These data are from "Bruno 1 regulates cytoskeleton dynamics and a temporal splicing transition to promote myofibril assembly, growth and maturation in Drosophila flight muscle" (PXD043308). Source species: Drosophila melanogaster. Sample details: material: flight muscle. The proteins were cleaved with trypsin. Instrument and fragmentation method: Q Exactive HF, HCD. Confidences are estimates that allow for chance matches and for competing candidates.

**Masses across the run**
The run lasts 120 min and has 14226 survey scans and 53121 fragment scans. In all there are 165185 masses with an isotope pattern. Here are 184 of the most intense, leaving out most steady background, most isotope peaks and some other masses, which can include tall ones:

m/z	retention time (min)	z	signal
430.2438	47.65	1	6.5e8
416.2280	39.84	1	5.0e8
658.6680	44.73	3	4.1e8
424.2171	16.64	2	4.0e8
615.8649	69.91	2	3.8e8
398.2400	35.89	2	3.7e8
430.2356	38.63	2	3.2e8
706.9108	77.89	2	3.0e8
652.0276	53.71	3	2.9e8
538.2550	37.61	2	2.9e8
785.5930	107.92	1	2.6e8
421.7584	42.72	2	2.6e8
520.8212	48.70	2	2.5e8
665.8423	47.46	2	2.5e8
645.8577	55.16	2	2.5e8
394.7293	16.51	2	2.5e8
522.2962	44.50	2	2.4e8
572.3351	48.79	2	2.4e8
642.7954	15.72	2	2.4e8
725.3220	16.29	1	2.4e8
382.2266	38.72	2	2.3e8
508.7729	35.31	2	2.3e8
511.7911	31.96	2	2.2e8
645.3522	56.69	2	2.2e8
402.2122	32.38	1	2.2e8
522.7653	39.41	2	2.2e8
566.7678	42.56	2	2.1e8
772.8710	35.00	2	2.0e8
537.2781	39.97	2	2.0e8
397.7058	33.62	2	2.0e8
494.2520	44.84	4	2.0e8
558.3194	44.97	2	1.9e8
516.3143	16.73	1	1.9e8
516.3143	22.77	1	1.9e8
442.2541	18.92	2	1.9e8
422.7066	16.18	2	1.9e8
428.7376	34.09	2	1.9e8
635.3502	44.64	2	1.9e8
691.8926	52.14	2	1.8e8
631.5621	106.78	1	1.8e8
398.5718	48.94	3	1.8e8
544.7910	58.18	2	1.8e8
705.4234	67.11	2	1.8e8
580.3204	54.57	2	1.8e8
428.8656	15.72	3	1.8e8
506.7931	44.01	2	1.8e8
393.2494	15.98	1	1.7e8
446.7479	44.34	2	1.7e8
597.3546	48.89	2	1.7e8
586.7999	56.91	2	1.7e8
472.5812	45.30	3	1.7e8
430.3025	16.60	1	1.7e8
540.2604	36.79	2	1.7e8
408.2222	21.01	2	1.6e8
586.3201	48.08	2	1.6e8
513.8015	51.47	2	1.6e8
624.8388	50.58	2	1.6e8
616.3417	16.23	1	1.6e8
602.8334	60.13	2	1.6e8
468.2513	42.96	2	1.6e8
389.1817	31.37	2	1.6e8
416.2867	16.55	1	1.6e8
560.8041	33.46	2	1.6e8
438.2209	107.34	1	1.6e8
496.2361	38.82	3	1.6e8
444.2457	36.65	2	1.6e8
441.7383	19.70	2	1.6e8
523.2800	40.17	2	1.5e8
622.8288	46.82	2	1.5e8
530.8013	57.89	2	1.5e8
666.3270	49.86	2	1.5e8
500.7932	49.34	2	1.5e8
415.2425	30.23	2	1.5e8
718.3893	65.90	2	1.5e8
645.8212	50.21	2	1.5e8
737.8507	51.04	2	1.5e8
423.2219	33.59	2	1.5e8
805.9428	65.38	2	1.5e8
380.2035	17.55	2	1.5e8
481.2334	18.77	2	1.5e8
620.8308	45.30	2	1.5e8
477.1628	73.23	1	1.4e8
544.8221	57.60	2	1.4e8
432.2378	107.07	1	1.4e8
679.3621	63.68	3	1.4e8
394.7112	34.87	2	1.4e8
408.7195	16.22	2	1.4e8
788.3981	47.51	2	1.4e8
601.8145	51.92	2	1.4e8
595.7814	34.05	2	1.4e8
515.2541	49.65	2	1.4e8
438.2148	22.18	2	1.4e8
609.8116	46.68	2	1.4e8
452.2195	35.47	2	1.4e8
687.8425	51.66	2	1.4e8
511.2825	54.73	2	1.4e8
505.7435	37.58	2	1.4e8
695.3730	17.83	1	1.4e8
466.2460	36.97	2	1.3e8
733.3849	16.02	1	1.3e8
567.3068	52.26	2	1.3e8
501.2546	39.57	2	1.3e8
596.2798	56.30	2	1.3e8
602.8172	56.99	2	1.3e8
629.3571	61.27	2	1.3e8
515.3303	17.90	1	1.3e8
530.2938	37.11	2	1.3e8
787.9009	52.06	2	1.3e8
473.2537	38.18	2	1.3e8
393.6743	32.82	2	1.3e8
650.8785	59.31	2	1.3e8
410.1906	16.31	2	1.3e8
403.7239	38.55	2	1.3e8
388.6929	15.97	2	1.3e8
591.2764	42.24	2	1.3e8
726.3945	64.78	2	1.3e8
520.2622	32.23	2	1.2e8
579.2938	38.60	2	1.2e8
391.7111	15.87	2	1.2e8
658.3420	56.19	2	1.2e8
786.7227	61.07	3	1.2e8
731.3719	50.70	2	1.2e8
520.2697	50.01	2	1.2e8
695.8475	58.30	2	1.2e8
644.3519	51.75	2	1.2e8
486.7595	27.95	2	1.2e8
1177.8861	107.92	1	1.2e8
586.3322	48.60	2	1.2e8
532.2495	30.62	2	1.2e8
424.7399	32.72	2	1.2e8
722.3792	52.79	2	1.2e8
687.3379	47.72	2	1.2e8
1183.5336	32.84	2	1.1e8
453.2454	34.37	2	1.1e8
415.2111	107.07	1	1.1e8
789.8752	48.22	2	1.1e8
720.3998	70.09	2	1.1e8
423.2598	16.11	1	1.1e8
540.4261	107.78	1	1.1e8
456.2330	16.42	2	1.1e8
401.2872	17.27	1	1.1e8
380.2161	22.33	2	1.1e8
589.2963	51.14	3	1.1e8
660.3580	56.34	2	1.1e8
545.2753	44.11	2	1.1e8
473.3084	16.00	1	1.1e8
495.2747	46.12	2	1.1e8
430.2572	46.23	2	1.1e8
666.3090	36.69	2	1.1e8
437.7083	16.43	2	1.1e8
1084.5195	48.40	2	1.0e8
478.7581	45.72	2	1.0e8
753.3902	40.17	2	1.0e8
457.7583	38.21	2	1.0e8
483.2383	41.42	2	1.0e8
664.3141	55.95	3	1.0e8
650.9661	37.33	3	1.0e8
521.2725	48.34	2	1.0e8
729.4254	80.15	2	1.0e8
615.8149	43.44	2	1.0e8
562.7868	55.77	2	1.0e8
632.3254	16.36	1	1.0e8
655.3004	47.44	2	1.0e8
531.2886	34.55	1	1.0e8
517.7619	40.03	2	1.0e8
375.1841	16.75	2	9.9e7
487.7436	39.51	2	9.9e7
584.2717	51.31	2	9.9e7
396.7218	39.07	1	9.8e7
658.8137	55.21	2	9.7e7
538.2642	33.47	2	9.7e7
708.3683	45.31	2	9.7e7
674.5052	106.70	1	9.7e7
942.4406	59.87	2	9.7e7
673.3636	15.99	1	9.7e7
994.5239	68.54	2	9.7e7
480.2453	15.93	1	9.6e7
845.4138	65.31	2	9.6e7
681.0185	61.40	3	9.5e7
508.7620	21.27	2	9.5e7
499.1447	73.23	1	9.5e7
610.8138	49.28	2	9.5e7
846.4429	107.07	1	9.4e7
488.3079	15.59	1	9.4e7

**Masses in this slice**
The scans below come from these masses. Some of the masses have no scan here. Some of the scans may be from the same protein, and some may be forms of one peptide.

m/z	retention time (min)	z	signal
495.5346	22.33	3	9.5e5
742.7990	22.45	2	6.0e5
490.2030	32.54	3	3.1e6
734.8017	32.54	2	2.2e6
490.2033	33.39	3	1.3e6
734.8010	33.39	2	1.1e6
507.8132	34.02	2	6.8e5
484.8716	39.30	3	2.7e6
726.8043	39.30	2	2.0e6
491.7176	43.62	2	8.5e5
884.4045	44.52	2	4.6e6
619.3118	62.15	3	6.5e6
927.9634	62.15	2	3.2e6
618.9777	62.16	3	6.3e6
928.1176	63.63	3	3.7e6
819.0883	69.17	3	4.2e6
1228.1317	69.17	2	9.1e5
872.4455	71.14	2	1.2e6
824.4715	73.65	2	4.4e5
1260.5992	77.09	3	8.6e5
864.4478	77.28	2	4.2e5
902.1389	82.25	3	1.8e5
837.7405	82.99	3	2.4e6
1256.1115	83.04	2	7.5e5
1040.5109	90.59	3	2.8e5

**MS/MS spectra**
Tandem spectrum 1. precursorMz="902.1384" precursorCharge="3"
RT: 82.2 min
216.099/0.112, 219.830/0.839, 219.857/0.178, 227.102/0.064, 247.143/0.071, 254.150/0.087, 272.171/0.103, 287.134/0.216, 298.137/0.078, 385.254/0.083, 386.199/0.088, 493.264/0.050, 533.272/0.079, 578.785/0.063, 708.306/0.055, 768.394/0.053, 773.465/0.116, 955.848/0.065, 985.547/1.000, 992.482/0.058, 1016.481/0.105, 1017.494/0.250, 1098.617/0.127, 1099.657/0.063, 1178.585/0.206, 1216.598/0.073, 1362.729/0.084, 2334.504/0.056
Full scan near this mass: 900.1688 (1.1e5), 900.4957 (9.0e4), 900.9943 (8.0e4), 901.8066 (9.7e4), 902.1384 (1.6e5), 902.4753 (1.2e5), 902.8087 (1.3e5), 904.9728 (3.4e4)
Proposed sequence: TNAVFPVQNC(cam)FVEVLPDQFIIPR picked at isotope +1 (strong, 85%); anything else (very weak, 15%)
Matched peaks: 216.10 [b2], 247.14 [internal-VF], 272.17 [y2], 287.13 [b3], 385.25 [y3], 386.20 [b4], 533.27 [b5], 773.47 [y6], 985.55 [y8], 1098.62 [y9]

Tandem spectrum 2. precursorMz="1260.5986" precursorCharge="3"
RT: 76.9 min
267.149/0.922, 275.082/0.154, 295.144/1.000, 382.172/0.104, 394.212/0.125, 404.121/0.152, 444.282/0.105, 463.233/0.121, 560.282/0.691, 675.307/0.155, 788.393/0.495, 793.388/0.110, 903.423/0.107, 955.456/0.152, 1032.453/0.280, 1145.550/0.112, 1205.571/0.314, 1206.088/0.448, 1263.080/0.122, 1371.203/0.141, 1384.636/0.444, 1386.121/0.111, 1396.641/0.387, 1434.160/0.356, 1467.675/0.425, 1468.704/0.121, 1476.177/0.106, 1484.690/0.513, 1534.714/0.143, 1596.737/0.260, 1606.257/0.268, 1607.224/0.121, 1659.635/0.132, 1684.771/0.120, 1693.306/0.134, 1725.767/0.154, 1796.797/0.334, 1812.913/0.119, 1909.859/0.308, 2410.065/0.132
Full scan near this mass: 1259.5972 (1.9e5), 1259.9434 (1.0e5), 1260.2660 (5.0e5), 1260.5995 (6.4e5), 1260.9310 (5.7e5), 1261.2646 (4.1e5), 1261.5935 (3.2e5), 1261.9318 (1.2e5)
Proposed sequence: no confident match

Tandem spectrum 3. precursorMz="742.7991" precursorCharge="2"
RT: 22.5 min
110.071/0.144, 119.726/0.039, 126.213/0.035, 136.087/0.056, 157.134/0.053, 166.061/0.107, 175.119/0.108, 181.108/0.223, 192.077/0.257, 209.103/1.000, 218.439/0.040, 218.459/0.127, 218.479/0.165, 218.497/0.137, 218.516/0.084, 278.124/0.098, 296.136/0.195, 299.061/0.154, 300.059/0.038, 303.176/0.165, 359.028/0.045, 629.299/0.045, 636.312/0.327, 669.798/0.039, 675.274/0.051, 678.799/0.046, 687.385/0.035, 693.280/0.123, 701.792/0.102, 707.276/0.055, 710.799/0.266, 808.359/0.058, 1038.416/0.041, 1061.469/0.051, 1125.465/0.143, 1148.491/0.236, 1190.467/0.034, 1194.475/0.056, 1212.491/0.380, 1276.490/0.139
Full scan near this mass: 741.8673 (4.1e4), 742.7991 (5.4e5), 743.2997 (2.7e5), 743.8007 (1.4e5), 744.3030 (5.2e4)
Proposed sequence: AHSSM(ox)M(ox)GDGFEQR (very strong, 99%)
Matched peaks: 110.07 [immonium H], 175.12 [y1], 181.11 [a2], 209.10 [b2], 278.12 [b3-H2O], 296.14 [b3], 303.18 [y2], 636.31 [y5], 707.28 [y12++], 710.80 [p-CH4SO++], 808.36 [y7], 1125.47 [y10-CH4SO], 1212.49 [y11-CH4SO], 1276.49 [y11]

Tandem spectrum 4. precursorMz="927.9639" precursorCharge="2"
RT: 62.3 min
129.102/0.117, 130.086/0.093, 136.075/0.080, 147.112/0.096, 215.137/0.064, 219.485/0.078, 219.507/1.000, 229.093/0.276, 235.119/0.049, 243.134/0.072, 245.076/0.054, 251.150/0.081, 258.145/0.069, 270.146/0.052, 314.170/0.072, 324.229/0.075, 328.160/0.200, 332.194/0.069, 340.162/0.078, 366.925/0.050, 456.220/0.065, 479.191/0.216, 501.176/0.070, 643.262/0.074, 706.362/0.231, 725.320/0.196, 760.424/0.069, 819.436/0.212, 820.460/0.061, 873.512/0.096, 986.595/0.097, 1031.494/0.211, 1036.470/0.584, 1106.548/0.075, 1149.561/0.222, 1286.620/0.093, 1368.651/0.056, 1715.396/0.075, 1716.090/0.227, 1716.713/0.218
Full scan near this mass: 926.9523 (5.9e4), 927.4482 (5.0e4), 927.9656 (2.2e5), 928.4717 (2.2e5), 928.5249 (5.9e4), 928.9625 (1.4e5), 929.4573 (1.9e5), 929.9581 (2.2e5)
Proposed sequence: NNVQLHLPVDFVC(cam)GDK (very strong, 99%)
Matched peaks: 129.10 [y1-H2O], 130.09 [y1-NH3], 147.11 [y1], 229.09 [b2], 251.15 [internal-LH], 328.16 [b3], 456.22 [b4], 479.19 [y4], 706.36 [b6], 725.32 [y6], 819.44 [b7], 1036.47 [y9], 1149.56 [y10], 1286.62 [y11]

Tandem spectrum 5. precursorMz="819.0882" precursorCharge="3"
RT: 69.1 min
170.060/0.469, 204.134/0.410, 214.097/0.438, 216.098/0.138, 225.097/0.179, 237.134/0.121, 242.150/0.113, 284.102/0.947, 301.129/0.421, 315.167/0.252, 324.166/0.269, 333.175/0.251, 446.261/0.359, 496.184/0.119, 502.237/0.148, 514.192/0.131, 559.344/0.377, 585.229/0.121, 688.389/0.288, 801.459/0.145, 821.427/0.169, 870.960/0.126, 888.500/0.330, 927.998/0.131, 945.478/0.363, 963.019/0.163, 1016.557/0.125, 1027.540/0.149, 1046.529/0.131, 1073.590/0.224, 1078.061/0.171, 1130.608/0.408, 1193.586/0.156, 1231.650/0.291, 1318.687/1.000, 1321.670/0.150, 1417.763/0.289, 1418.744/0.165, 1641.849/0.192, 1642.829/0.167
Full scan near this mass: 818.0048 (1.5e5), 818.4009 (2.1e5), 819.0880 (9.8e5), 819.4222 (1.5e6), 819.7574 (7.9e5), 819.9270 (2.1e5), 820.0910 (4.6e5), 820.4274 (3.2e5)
Proposed sequence: WNTEALVSHVSTGGGASLELLEGK (very strong, 99%)
Matched peaks: 204.13 [y2], 216.10 [internal-NT], 225.10 [internal-SH], 237.13 [internal-HV], 284.10 [b2-NH3], 301.13 [b2], 315.17 [y3-H2O], 324.17 [internal-VSH], 333.18 [y3], 446.26 [y4], 514.19 [b4-NH3], 559.34 [y5], 585.23 [b5-NH3], 688.39 [y6], 801.46 [y7], 821.43 [y17++], 870.96 [y18++], 888.50 [y8], 963.02 [y20++], 1016.56 [y10], 1027.54 [y21++], 1073.59 [y11], 1078.06 [y22++], 1130.61 [y12], 1231.65 [y13], 1318.69 [y14], 1417.76 [y15], 1641.85 [y17]

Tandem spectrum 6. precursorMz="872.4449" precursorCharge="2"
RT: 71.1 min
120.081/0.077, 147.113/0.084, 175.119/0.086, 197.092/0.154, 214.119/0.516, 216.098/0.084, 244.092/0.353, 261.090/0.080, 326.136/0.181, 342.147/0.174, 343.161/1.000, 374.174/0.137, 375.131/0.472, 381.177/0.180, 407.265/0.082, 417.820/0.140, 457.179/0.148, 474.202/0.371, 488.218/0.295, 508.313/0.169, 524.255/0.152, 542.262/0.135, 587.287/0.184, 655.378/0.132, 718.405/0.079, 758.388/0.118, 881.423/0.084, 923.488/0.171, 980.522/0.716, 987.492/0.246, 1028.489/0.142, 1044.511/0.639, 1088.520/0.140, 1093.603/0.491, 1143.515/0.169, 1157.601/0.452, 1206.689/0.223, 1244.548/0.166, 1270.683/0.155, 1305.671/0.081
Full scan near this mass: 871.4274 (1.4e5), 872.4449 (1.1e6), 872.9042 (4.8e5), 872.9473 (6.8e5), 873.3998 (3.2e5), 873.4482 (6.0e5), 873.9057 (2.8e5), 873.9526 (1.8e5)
Proposed sequence: VNEMIIGGGM(ox)AFTFLK (very strong, 99%)
Matched peaks: 120.08 [immonium F], 147.11 [y1], 197.09 [b2-NH3], 214.12 [b2], 216.10 [internal-NE-CO], 244.09 [internal-NE], 261.09 [internal-EM], 326.14 [b3-NH3], 343.16 [b3], 374.17 [internal-EMI], 375.13 [internal-NEM], 407.27 [y3], 457.18 [b4-NH3], 474.20 [b4], 488.22 [internal-NEMI], 508.31 [y4], 587.29 [b5], 655.38 [y5], 980.52 [y10-CH4SO], 987.49 [y9], 1044.51 [y10], 1093.60 [y11-CH4SO], 1157.60 [y11], 1206.69 [y12-CH4SO], 1270.68 [y12]

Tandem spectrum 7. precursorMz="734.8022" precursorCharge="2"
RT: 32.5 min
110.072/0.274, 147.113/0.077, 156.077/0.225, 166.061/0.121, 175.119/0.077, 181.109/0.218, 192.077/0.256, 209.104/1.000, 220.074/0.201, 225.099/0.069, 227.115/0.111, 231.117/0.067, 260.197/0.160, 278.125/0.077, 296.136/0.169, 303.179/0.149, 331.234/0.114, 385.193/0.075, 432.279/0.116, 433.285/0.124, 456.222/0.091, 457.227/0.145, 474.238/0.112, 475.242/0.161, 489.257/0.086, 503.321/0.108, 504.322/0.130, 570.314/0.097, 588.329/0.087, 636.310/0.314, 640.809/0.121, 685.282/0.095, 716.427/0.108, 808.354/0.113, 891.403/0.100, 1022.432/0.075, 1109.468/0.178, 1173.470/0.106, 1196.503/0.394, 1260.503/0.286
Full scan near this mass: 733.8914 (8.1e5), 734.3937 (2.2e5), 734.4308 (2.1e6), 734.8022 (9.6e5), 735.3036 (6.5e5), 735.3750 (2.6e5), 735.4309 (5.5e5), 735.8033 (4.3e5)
Against scan 3, this peptide measures about 15.99 Da lighter. Recurring here: scan 3's b2, b3, y1, y2, y5 and y7. Shifted by that mass: that scan's y11 to 1260.50.
Proposed sequence: AHSSMM(ox)GDGFEQR (weak, 60%); AHSSM(ox)MGDGFEQR (very weak, 35%)
Matched peaks (top candidate): 110.07 [immonium H], 175.12 [y1], 181.11 [a2], 209.10 [b2], 225.10 [internal-HS], 278.13 [b3-H2O], 296.14 [b3], 303.18 [y2], 636.31 [y5], 808.35 [y7], 891.40 [y8-CH4SO], 1022.43 [y9-CH4SO], 1109.47 [y10-CH4SO], 1173.47 [y10], 1196.50 [y11-CH4SO], 1260.50 [y11]

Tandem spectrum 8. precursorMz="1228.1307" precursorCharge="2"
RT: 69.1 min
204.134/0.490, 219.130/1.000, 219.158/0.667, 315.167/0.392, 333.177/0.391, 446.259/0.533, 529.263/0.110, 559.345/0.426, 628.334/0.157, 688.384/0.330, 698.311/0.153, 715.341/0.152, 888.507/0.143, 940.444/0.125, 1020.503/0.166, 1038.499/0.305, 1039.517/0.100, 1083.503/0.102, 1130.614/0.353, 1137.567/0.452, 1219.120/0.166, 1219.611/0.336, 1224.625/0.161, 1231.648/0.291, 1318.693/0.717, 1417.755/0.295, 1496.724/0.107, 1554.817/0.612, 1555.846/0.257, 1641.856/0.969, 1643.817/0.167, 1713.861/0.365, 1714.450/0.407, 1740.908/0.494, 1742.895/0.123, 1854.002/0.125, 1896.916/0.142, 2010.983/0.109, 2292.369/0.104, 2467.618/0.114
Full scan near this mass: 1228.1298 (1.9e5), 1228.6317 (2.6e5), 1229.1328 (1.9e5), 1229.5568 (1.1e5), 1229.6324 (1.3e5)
The same neutral mass as scan 5, in a different charge state and at about the same time. Shared peaks include scan 5's y5, y6, y8, y12, y13, y14, y15 and y17.
Proposed sequence: WNTEALVSHVSTGGGASLELLEGK (very strong, 99%)
Matched peaks: 204.13 [y2], 315.17 [y3-H2O], 333.18 [y3], 446.26 [y4], 559.35 [y5], 688.38 [y6], 698.31 [b6-NH3], 715.34 [b6], 888.51 [y8], 940.44 [b19-NH3++], 1020.50 [b9-H2O], 1038.50 [b9], 1130.61 [y12], 1137.57 [b10], 1219.12 [p-H2O++], 1219.61 [p-NH3++], 1231.65 [y13], 1318.69 [y14], 1417.76 [y15], 1496.72 [b15], 1554.82 [y16], 1641.86 [y17], 1740.91 [y18], 1854.00 [y19], 1896.92 [b19]

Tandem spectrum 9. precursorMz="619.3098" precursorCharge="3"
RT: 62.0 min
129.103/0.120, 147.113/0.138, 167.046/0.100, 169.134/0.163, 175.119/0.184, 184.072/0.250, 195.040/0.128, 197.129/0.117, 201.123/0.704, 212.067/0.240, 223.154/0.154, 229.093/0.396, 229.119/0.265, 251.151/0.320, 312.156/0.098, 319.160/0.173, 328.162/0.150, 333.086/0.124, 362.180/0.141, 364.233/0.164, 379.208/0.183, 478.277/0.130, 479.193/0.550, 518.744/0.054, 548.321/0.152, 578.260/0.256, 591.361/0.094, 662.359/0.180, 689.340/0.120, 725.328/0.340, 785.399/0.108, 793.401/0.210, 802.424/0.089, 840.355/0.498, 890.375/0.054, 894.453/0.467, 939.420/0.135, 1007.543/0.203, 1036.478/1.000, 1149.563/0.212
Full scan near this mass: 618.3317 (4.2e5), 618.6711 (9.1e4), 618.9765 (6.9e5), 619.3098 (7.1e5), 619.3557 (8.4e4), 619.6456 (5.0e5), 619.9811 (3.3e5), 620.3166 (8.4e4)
Proposed sequence: NNVQLHLPVDFVC(cam)GDK picked at isotope +1 (very strong, 98%)
Matched peaks: 129.10 [y1-H2O], 147.11 [y1], 169.13 [internal-PV-CO], 197.13 [internal-PV], 212.07 [b2-NH3], 223.15 [internal-LH-CO], 229.09 [b2], 251.15 [internal-LH], 312.16 [internal-PVD], 319.16 [y3], 328.16 [b3], 333.09 [internal-C(cam)GD], 364.23 [internal-LHL], 379.21 [internal-QLH], 478.28 [internal-VQLH], 479.19 [y4], 518.74 [y9++], 578.26 [y5], 689.34 [b6-NH3], 725.33 [y6], 802.42 [b7-NH3], 840.36 [y7], 939.42 [y8], 1036.48 [y9], 1149.56 [y10]

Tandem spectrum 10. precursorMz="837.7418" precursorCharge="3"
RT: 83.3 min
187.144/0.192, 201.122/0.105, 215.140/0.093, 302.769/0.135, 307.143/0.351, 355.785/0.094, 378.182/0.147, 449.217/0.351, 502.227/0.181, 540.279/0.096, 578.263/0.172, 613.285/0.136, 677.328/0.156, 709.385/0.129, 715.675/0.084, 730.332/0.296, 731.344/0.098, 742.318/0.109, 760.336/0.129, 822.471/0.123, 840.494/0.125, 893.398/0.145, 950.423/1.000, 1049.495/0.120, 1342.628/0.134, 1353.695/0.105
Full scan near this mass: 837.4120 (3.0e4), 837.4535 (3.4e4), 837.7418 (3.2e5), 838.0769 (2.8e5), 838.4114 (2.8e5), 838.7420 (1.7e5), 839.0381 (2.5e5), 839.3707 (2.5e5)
Proposed sequence: TLLGQDVIFLSDC(cam)VGSEVEAAC(cam)K (strong, 90%)
Matched peaks: 187.14 [a2], 201.12 [internal-LS], 215.14 [b2], 307.14 [y2], 378.18 [y3], 449.22 [y4], 578.26 [y5], 677.33 [y6], 709.39 [b7-H2O], 822.47 [b8-H2O], 840.49 [b8], 893.40 [y8], 950.42 [y9], 1049.50 [y10]

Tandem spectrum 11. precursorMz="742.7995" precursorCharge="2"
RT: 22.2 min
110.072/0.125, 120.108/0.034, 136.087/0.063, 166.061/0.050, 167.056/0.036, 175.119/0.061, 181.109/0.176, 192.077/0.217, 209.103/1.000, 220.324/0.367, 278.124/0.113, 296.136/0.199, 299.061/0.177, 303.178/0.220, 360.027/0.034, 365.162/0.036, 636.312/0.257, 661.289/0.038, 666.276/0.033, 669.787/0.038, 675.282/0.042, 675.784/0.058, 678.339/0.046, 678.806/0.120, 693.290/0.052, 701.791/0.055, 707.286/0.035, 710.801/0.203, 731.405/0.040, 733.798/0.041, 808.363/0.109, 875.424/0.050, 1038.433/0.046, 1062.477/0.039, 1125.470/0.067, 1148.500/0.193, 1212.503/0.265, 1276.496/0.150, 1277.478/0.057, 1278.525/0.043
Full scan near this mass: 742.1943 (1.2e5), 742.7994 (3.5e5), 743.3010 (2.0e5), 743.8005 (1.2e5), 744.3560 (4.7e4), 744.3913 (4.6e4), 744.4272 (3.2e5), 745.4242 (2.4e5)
Same precursor as scan 3 and at about the same time. Shared peaks include scan 3's b2, b3, y1, y2, y5, y7, y11 and y12++.
Proposed sequence: AHSSM(ox)M(ox)GDGFEQR (very strong, 99%)
Matched peaks: 110.07 [immonium H], 175.12 [y1], 181.11 [a2], 209.10 [b2], 278.12 [b3-H2O], 296.14 [b3], 303.18 [y2], 365.16 [b4-H2O], 636.31 [y5], 675.28 [y12-CH4SO++], 675.78 [y12-CH4SO++ M+1], 707.29 [y12++], 710.80 [p-CH4SO++], 733.80 [p-H2O++], 808.36 [y7], 1038.43 [y9-CH4SO], 1125.47 [y10-CH4SO], 1212.50 [y11-CH4SO], 1276.50 [y11]

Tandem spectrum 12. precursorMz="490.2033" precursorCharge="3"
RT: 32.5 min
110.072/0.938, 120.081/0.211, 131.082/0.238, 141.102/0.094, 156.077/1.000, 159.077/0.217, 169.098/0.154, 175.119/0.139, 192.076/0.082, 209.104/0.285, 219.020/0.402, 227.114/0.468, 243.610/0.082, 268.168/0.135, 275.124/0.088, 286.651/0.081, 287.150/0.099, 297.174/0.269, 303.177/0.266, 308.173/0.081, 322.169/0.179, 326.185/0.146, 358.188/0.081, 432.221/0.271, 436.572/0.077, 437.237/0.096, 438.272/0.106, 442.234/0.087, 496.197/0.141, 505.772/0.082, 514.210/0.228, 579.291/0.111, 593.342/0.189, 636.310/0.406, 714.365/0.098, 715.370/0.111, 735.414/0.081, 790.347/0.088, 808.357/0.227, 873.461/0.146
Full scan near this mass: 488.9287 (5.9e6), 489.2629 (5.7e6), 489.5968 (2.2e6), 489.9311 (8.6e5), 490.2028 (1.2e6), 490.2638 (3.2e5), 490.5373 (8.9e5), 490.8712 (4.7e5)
Compared with scan 3, the neutral mass is about 16.00 Da lighter. Recurring here: scan 3's b2, y1, y2, y5 and y7.
Proposed sequence: AHSSMM(ox)GDGFEQR (strong, 95%)
Matched peaks: 110.07 [immonium H], 120.08 [immonium F], 175.12 [y1], 209.10 [b2], 303.18 [y2], 432.22 [y3], 496.20 [b5-H2O], 514.21 [b5], 579.29 [y4], 636.31 [y5], 790.35 [y7-H2O], 808.36 [y7]

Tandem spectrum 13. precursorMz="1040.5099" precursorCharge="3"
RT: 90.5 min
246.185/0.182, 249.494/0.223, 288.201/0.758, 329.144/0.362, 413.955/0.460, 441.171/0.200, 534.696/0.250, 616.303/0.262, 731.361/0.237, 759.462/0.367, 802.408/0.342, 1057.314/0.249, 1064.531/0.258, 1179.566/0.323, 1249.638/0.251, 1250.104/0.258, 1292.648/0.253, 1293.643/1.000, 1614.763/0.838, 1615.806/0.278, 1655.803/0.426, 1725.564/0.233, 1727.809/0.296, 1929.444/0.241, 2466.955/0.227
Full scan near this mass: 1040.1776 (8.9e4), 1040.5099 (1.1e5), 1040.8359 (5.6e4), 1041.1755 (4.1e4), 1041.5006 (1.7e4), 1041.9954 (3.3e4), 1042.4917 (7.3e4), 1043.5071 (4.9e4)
Proposed sequence: TGSTWAQEMVWLLGHQLDYVAAEQDLR picked at isotope +2 (moderate, 70%); TGSTWAQ(deam)EMVWLLGHQLDYVAAEQDLR picked at isotope +1 (very weak, 15%)
Matched peaks (top candidate): 288.20 [y2], 329.14 [b4-H2O], 731.36 [y6], 802.41 [y7], 1064.53 [y9], 1179.57 [y10], 1292.65 [y11], 1293.64 [y11 M+1], 1614.76 [y14]

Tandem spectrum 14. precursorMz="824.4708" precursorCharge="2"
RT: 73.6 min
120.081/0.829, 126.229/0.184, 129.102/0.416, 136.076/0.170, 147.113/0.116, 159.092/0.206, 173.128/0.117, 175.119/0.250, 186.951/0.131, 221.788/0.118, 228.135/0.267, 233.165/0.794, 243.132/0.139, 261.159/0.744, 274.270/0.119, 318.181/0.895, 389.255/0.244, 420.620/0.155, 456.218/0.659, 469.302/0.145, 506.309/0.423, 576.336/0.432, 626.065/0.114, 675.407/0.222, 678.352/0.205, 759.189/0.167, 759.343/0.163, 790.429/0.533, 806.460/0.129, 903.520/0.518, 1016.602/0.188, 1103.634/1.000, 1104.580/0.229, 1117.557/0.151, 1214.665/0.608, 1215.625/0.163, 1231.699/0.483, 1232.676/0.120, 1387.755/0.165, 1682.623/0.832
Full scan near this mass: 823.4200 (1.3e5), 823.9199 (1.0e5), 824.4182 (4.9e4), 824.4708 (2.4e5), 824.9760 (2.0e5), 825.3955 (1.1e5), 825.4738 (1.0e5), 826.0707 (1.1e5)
Proposed sequence: FLGVQSLLDVSTLQK (very strong, 99%)
Matched peaks: 120.08 [immonium F], 129.10 [y1-H2O], 147.11 [y1], 228.14 [internal-VQ], 233.17 [a2], 261.16 [b2], 318.18 [b3], 576.34 [y5], 675.41 [y6], 790.43 [y7], 903.52 [y8], 1016.60 [y9], 1103.63 [y10], 1214.67 [y11-NH3], 1231.70 [y11], 1387.76 [y13]

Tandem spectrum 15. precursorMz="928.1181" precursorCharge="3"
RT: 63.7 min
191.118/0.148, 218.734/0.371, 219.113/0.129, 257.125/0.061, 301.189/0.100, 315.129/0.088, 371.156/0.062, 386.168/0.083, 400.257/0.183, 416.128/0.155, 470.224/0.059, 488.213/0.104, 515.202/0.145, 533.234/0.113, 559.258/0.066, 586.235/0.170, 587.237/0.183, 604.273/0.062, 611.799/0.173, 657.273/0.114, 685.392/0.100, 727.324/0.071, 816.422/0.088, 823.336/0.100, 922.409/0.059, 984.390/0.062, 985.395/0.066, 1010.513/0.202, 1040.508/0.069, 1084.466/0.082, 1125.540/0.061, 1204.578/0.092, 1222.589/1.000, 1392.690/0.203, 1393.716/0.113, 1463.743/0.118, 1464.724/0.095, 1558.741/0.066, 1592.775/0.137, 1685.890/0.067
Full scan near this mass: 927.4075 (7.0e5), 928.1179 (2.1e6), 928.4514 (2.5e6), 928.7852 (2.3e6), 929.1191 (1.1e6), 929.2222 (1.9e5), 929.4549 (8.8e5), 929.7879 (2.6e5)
Proposed sequence: FAENAAVSEATVEAGIPDGHMGLDVGPK (very strong, 99%)
Matched peaks: 191.12 [a2], 219.11 [b2], 257.13 [internal-NAA], 301.19 [y3], 315.13 [internal-AEN], 386.17 [internal-AENA], 400.26 [y4], 533.23 [b5], 604.27 [b6], 611.80 [y12++], 685.39 [y7], 816.42 [y8], 1010.51 [y10], 1040.51 [y21++], 1125.54 [y11], 1204.58 [y12-H2O], 1222.59 [y12], 1392.69 [y14], 1463.74 [y15], 1592.78 [y16]

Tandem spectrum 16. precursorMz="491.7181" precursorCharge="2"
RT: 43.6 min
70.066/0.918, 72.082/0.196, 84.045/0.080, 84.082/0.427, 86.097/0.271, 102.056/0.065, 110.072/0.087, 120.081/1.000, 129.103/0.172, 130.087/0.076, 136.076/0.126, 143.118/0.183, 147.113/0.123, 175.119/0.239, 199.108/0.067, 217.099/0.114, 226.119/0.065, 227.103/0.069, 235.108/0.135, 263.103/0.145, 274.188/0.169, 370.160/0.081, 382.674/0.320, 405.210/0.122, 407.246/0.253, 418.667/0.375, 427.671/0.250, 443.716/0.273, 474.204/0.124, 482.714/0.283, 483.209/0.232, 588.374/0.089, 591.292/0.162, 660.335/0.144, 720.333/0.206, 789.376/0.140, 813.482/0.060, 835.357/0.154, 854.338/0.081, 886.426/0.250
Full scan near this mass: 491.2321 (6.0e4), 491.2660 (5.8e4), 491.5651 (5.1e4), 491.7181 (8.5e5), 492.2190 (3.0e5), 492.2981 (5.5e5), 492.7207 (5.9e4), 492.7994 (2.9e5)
Proposed sequence: FDEWTER (very strong, 99%)
Matched peaks: 84.05 [immonium E-H2O], 102.06 [immonium E], 120.08 [immonium F], 175.12 [y1], 235.11 [a2], 263.10 [b2], 405.21 [y3], 482.71 [p-H2O++], 483.21 [p-NH3++], 591.29 [y4], 720.33 [y5], 835.36 [y6]

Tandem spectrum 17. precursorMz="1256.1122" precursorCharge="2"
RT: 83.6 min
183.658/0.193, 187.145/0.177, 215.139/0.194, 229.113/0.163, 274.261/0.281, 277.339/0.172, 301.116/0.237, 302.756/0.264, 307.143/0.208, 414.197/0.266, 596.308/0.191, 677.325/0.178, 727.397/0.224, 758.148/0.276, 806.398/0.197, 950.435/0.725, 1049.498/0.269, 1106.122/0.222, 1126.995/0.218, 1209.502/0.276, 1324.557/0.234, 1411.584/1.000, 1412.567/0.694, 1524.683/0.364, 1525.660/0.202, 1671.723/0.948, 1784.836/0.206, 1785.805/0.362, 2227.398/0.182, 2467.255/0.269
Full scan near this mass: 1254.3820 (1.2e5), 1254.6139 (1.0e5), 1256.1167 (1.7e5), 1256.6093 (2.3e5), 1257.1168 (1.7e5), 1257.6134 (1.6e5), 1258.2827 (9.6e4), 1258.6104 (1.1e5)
Same neutral mass as scan 10, at another charge and at about the same time. Recurring here: scan 10's b2, y2, y6, y9 and y10.
Proposed sequence: TLLGQDVIFLSDC(cam)VGSEVEAAC(cam)K (very strong, 99%)
Matched peaks: 187.15 [a2], 215.14 [b2], 301.12 [internal-GQD], 307.14 [y2], 414.20 [internal-LGQD], 677.33 [y6], 727.40 [b7], 950.44 [y9], 1049.50 [y10], 1209.50 [y11], 1324.56 [y12], 1411.58 [y13], 1524.68 [y14], 1671.72 [y15], 1784.84 [y16]

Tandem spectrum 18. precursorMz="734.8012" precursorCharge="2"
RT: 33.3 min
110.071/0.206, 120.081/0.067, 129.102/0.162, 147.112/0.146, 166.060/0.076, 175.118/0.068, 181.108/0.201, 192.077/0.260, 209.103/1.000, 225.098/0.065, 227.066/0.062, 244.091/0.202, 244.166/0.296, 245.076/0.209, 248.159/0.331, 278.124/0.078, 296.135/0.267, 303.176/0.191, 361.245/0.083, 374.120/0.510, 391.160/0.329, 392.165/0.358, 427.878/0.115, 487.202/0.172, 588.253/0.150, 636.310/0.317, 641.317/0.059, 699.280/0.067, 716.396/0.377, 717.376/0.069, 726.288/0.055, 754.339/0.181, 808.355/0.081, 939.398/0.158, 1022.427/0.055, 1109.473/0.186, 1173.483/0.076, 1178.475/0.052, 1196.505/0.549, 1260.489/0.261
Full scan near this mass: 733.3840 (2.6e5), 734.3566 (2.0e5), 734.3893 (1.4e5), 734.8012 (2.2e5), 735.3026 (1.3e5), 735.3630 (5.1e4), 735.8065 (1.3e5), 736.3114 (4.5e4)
The same neutral mass as scan 12, in a different charge state. A modification may sit on another residue here, which would move the fragments between the two sites. The peaks in common include that scan's b2, y1, y2, y5 and y7.
Proposed sequence: AHSSM(ox)MGDGFEQR (strong, 95%)
Matched peaks: 110.07 [immonium H], 120.08 [immonium F], 175.12 [y1], 181.11 [a2], 209.10 [b2], 278.12 [b3-H2O], 296.14 [b3], 303.18 [y2], 636.31 [y5], 699.28 [y12++], 726.29 [p-NH3++], 808.36 [y7], 939.40 [y8], 1022.43 [y9-CH4SO], 1109.47 [y10-CH4SO], 1196.51 [y11-CH4SO], 1260.49 [y11]

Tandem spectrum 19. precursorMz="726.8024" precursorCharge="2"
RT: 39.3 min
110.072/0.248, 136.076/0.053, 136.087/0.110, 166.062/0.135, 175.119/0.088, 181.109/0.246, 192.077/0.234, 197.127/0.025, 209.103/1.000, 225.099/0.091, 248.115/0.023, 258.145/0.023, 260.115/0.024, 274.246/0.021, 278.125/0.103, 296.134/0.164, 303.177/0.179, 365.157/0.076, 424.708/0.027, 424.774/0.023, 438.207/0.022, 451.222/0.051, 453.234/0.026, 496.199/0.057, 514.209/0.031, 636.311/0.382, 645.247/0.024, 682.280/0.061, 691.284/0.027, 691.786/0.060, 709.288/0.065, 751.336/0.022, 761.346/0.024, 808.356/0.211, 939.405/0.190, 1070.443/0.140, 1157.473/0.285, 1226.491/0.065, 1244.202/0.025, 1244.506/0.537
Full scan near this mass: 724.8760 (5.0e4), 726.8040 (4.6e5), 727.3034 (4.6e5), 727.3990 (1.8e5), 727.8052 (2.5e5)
Relative to scan 18, this peptide measures about 16.00 Da lighter. The peaks in common include that scan's b2, b3, y1, y2, y5, y7 and y8. Shifted by that mass, divided by the ion's charge: that scan's y11 to 1244.51, y12++ to 691.28.
Proposed sequence: AHSSMMGDGFEQR (very strong, 99%)
Matched peaks: 110.07 [immonium H], 175.12 [y1], 181.11 [a2], 209.10 [b2], 225.10 [internal-HS], 278.13 [b3-H2O], 296.13 [b3], 303.18 [y2], 365.16 [b4-H2O], 496.20 [b5-H2O], 514.21 [b5], 636.31 [y5], 645.25 [b6], 682.28 [y12-H2O++], 691.28 [y12++], 751.34 [y6], 808.36 [y7], 939.41 [y8], 1070.44 [y9], 1157.47 [y10], 1226.49 [y11-H2O], 1244.51 [y11]

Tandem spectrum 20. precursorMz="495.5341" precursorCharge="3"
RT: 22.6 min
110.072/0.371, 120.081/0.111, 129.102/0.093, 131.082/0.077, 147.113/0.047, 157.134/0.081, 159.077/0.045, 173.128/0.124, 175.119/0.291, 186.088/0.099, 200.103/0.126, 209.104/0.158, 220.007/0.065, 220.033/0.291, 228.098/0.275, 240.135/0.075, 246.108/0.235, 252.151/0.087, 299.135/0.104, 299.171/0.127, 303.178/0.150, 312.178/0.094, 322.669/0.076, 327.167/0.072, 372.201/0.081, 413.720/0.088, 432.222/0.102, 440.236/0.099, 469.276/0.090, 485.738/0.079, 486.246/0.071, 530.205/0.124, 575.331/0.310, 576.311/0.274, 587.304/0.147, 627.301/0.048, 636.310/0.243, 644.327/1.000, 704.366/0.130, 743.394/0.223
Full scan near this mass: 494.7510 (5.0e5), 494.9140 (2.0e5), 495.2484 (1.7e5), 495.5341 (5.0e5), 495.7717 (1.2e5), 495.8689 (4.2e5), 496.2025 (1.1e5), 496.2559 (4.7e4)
Same neutral mass as scan 3, in a different charge state and at about the same time. Recurring here: scan 3's b2, y1, y2 and y5.
Proposed sequence: AHSSM(ox)M(ox)GDGFEQR (very strong, 99%)
Matched peaks: 110.07 [immonium H], 120.08 [immonium F], 175.12 [y1], 209.10 [b2], 303.18 [y2], 432.22 [y3], 530.21 [b5], 636.31 [y5]

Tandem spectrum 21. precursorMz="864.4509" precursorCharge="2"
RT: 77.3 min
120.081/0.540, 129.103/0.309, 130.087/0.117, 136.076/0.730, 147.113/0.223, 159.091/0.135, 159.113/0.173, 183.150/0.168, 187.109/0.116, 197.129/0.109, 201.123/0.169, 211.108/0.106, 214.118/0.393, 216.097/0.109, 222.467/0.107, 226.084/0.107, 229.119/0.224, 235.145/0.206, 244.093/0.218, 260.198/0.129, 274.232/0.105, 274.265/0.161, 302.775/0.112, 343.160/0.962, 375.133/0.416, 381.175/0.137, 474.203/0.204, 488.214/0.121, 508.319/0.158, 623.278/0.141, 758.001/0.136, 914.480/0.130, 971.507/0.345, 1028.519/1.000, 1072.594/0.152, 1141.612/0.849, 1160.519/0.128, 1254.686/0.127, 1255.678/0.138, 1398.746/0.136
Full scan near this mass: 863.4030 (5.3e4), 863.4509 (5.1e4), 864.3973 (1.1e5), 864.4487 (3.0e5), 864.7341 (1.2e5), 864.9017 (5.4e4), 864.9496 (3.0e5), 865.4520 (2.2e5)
Relative to scan 6, this peptide measures about 15.99 Da lighter. Recurring here: that scan's b2, b3, b4, y1 and y4. Shifted by that mass: scan 6's y9 to 971.51, y10 to 1028.52, y11 to 1141.61, y12 to 1254.69.
Proposed sequence: VNEMIIGGGMAFTFLK (very strong, 99%)
Matched peaks: 120.08 [immonium F], 129.10 [y1-H2O], 130.09 [y1-NH3], 147.11 [y1], 214.12 [b2], 216.10 [internal-NE-CO], 226.08 [internal-NE-H2O], 244.09 [internal-NE], 260.20 [y2], 343.16 [b3], 375.13 [internal-NEM], 474.20 [b4], 488.21 [internal-NEMI], 508.32 [y4], 914.48 [y8], 971.51 [y9], 1028.52 [y10], 1141.61 [y11], 1254.69 [y12]

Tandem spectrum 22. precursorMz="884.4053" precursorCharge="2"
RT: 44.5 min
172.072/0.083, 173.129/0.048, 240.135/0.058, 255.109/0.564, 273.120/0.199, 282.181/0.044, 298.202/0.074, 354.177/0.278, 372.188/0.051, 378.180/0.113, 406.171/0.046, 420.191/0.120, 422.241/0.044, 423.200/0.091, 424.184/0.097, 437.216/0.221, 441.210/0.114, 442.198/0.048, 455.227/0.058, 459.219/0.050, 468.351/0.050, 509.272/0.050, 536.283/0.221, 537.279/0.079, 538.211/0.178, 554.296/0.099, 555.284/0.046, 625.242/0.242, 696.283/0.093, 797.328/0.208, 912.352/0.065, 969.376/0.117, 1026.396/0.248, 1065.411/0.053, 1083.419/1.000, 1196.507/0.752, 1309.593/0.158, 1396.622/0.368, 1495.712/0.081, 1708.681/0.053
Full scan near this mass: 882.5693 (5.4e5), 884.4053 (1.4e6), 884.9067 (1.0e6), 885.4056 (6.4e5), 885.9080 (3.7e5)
Proposed sequence: NGTVSIIGGGDTASC(cam)C(cam)AK (very strong, 99%)
Matched peaks: 172.07 [b2], 255.11 [b3-H2O], 273.12 [b3], 354.18 [b4-H2O], 372.19 [b4], 378.18 [y3], 441.21 [b5-H2O], 442.20 [b5-NH3], 459.22 [b5], 538.21 [y4], 554.30 [b6-H2O], 555.28 [b6-NH3], 625.24 [y5], 696.28 [y6], 797.33 [y7], 912.35 [y8], 969.38 [y9], 1026.40 [y10], 1065.41 [y11-H2O], 1083.42 [y11], 1196.51 [y12], 1309.59 [y13], 1396.62 [y14]

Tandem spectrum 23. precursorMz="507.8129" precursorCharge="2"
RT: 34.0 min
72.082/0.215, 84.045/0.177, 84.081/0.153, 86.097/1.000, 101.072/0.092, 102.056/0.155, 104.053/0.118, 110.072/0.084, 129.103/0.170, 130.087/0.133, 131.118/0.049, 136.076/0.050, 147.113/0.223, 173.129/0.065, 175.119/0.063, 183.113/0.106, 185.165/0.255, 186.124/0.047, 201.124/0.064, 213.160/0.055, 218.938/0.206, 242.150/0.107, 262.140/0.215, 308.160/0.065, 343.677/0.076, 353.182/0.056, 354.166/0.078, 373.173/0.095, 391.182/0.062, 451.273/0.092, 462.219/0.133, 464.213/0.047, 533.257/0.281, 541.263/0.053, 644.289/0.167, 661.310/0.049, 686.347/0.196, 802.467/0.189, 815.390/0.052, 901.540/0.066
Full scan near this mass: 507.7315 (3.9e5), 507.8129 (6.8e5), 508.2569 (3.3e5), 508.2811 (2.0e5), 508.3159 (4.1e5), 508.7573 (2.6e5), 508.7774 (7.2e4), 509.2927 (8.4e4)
Proposed sequence: IVEK(cam)LVEK (very weak, 30%); IVEKLVE(cam)K (very weak, 5%); anything else (moderate, 65%)
Matched peaks (top candidate): 72.08 [immonium V], 84.05 [immonium E-H2O], 84.08 [immonium K-NH3], 86.10 [immonium L/I], 102.06 [immonium E], 129.10 [y1-H2O], 130.09 [y1-NH3], 147.11 [y1], 185.17 [a2], 213.16 [b2], 451.27 [y7++], 802.47 [y6], 901.54 [y7]

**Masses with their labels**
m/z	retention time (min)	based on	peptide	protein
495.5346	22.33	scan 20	AHSSM(ox)M(ox)GDGFEQR	Pgk
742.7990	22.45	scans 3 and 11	AHSSM(ox)M(ox)GDGFEQR	Pgk
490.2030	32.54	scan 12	AHSSMM(ox)GDGFEQR	Pgk
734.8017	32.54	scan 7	AHSSMM(ox)GDGFEQR (site uncertain)	Pgk
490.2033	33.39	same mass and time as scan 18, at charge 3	AHSSM(ox)MGDGFEQR	Pgk
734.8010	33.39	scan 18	AHSSM(ox)MGDGFEQR	Pgk
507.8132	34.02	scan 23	IVEK(cam)LVEK (only a guess)	Pgk, if the peptide is right
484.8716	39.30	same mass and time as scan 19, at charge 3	AHSSMMGDGFEQR	Pgk
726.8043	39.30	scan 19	AHSSMMGDGFEQR	Pgk
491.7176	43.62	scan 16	FDEWTER	St2
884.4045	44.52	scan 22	NGTVSIIGGGDTASC(cam)C(cam)AK	Pgk
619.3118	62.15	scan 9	NNVQLHLPVDFVC(cam)GDK picked at isotope +1	Pgk
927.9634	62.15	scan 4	NNVQLHLPVDFVC(cam)GDK	Pgk
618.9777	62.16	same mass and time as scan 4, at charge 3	NNVQLHLPVDFVC(cam)GDK	Pgk
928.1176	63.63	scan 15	FAENAAVSEATVEAGIPDGHMGLDVGPK	Pgk
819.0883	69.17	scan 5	WNTEALVSHVSTGGGASLELLEGK	Pgk
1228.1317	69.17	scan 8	WNTEALVSHVSTGGGASLELLEGK	Pgk
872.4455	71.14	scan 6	VNEMIIGGGM(ox)AFTFLK	Pgk
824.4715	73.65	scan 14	FLGVQSLLDVSTLQK	St2
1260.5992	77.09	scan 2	unlabelled	-
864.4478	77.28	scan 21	VNEMIIGGGMAFTFLK	Pgk
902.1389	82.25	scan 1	TNAVFPVQNC(cam)FVEVLPDQFIIPR picked at isotope +1	St2
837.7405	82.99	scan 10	TLLGQDVIFLSDC(cam)VGSEVEAAC(cam)K	Pgk
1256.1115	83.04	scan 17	TLLGQDVIFLSDC(cam)VGSEVEAAC(cam)K	Pgk
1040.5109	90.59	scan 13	TGSTWAQEMVWLLGHQLDYVAAEQDLR picked at isotope +2 (uncertain)	St2

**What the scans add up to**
- Scans 1, 13, 14 and 16: 4 peptides of MIP25022p1 (St2, Q9VHH0). These scans cover residues 16-38, 65-91, 234-248 and 298-304 of its 316 residues.
- Scans 3, 4, 5, 6, 7, 8, 9, 10, 11, 12, 15, 17, 18, 19, 20, 21 and 22: 7 peptides of Phosphoglycerate kinase (Pgk, Q01604). These scans cover residues 85-107, 170-182, 229-244, 274-317 and 363-404 of its 415 residues. Scan 23 may belong here too.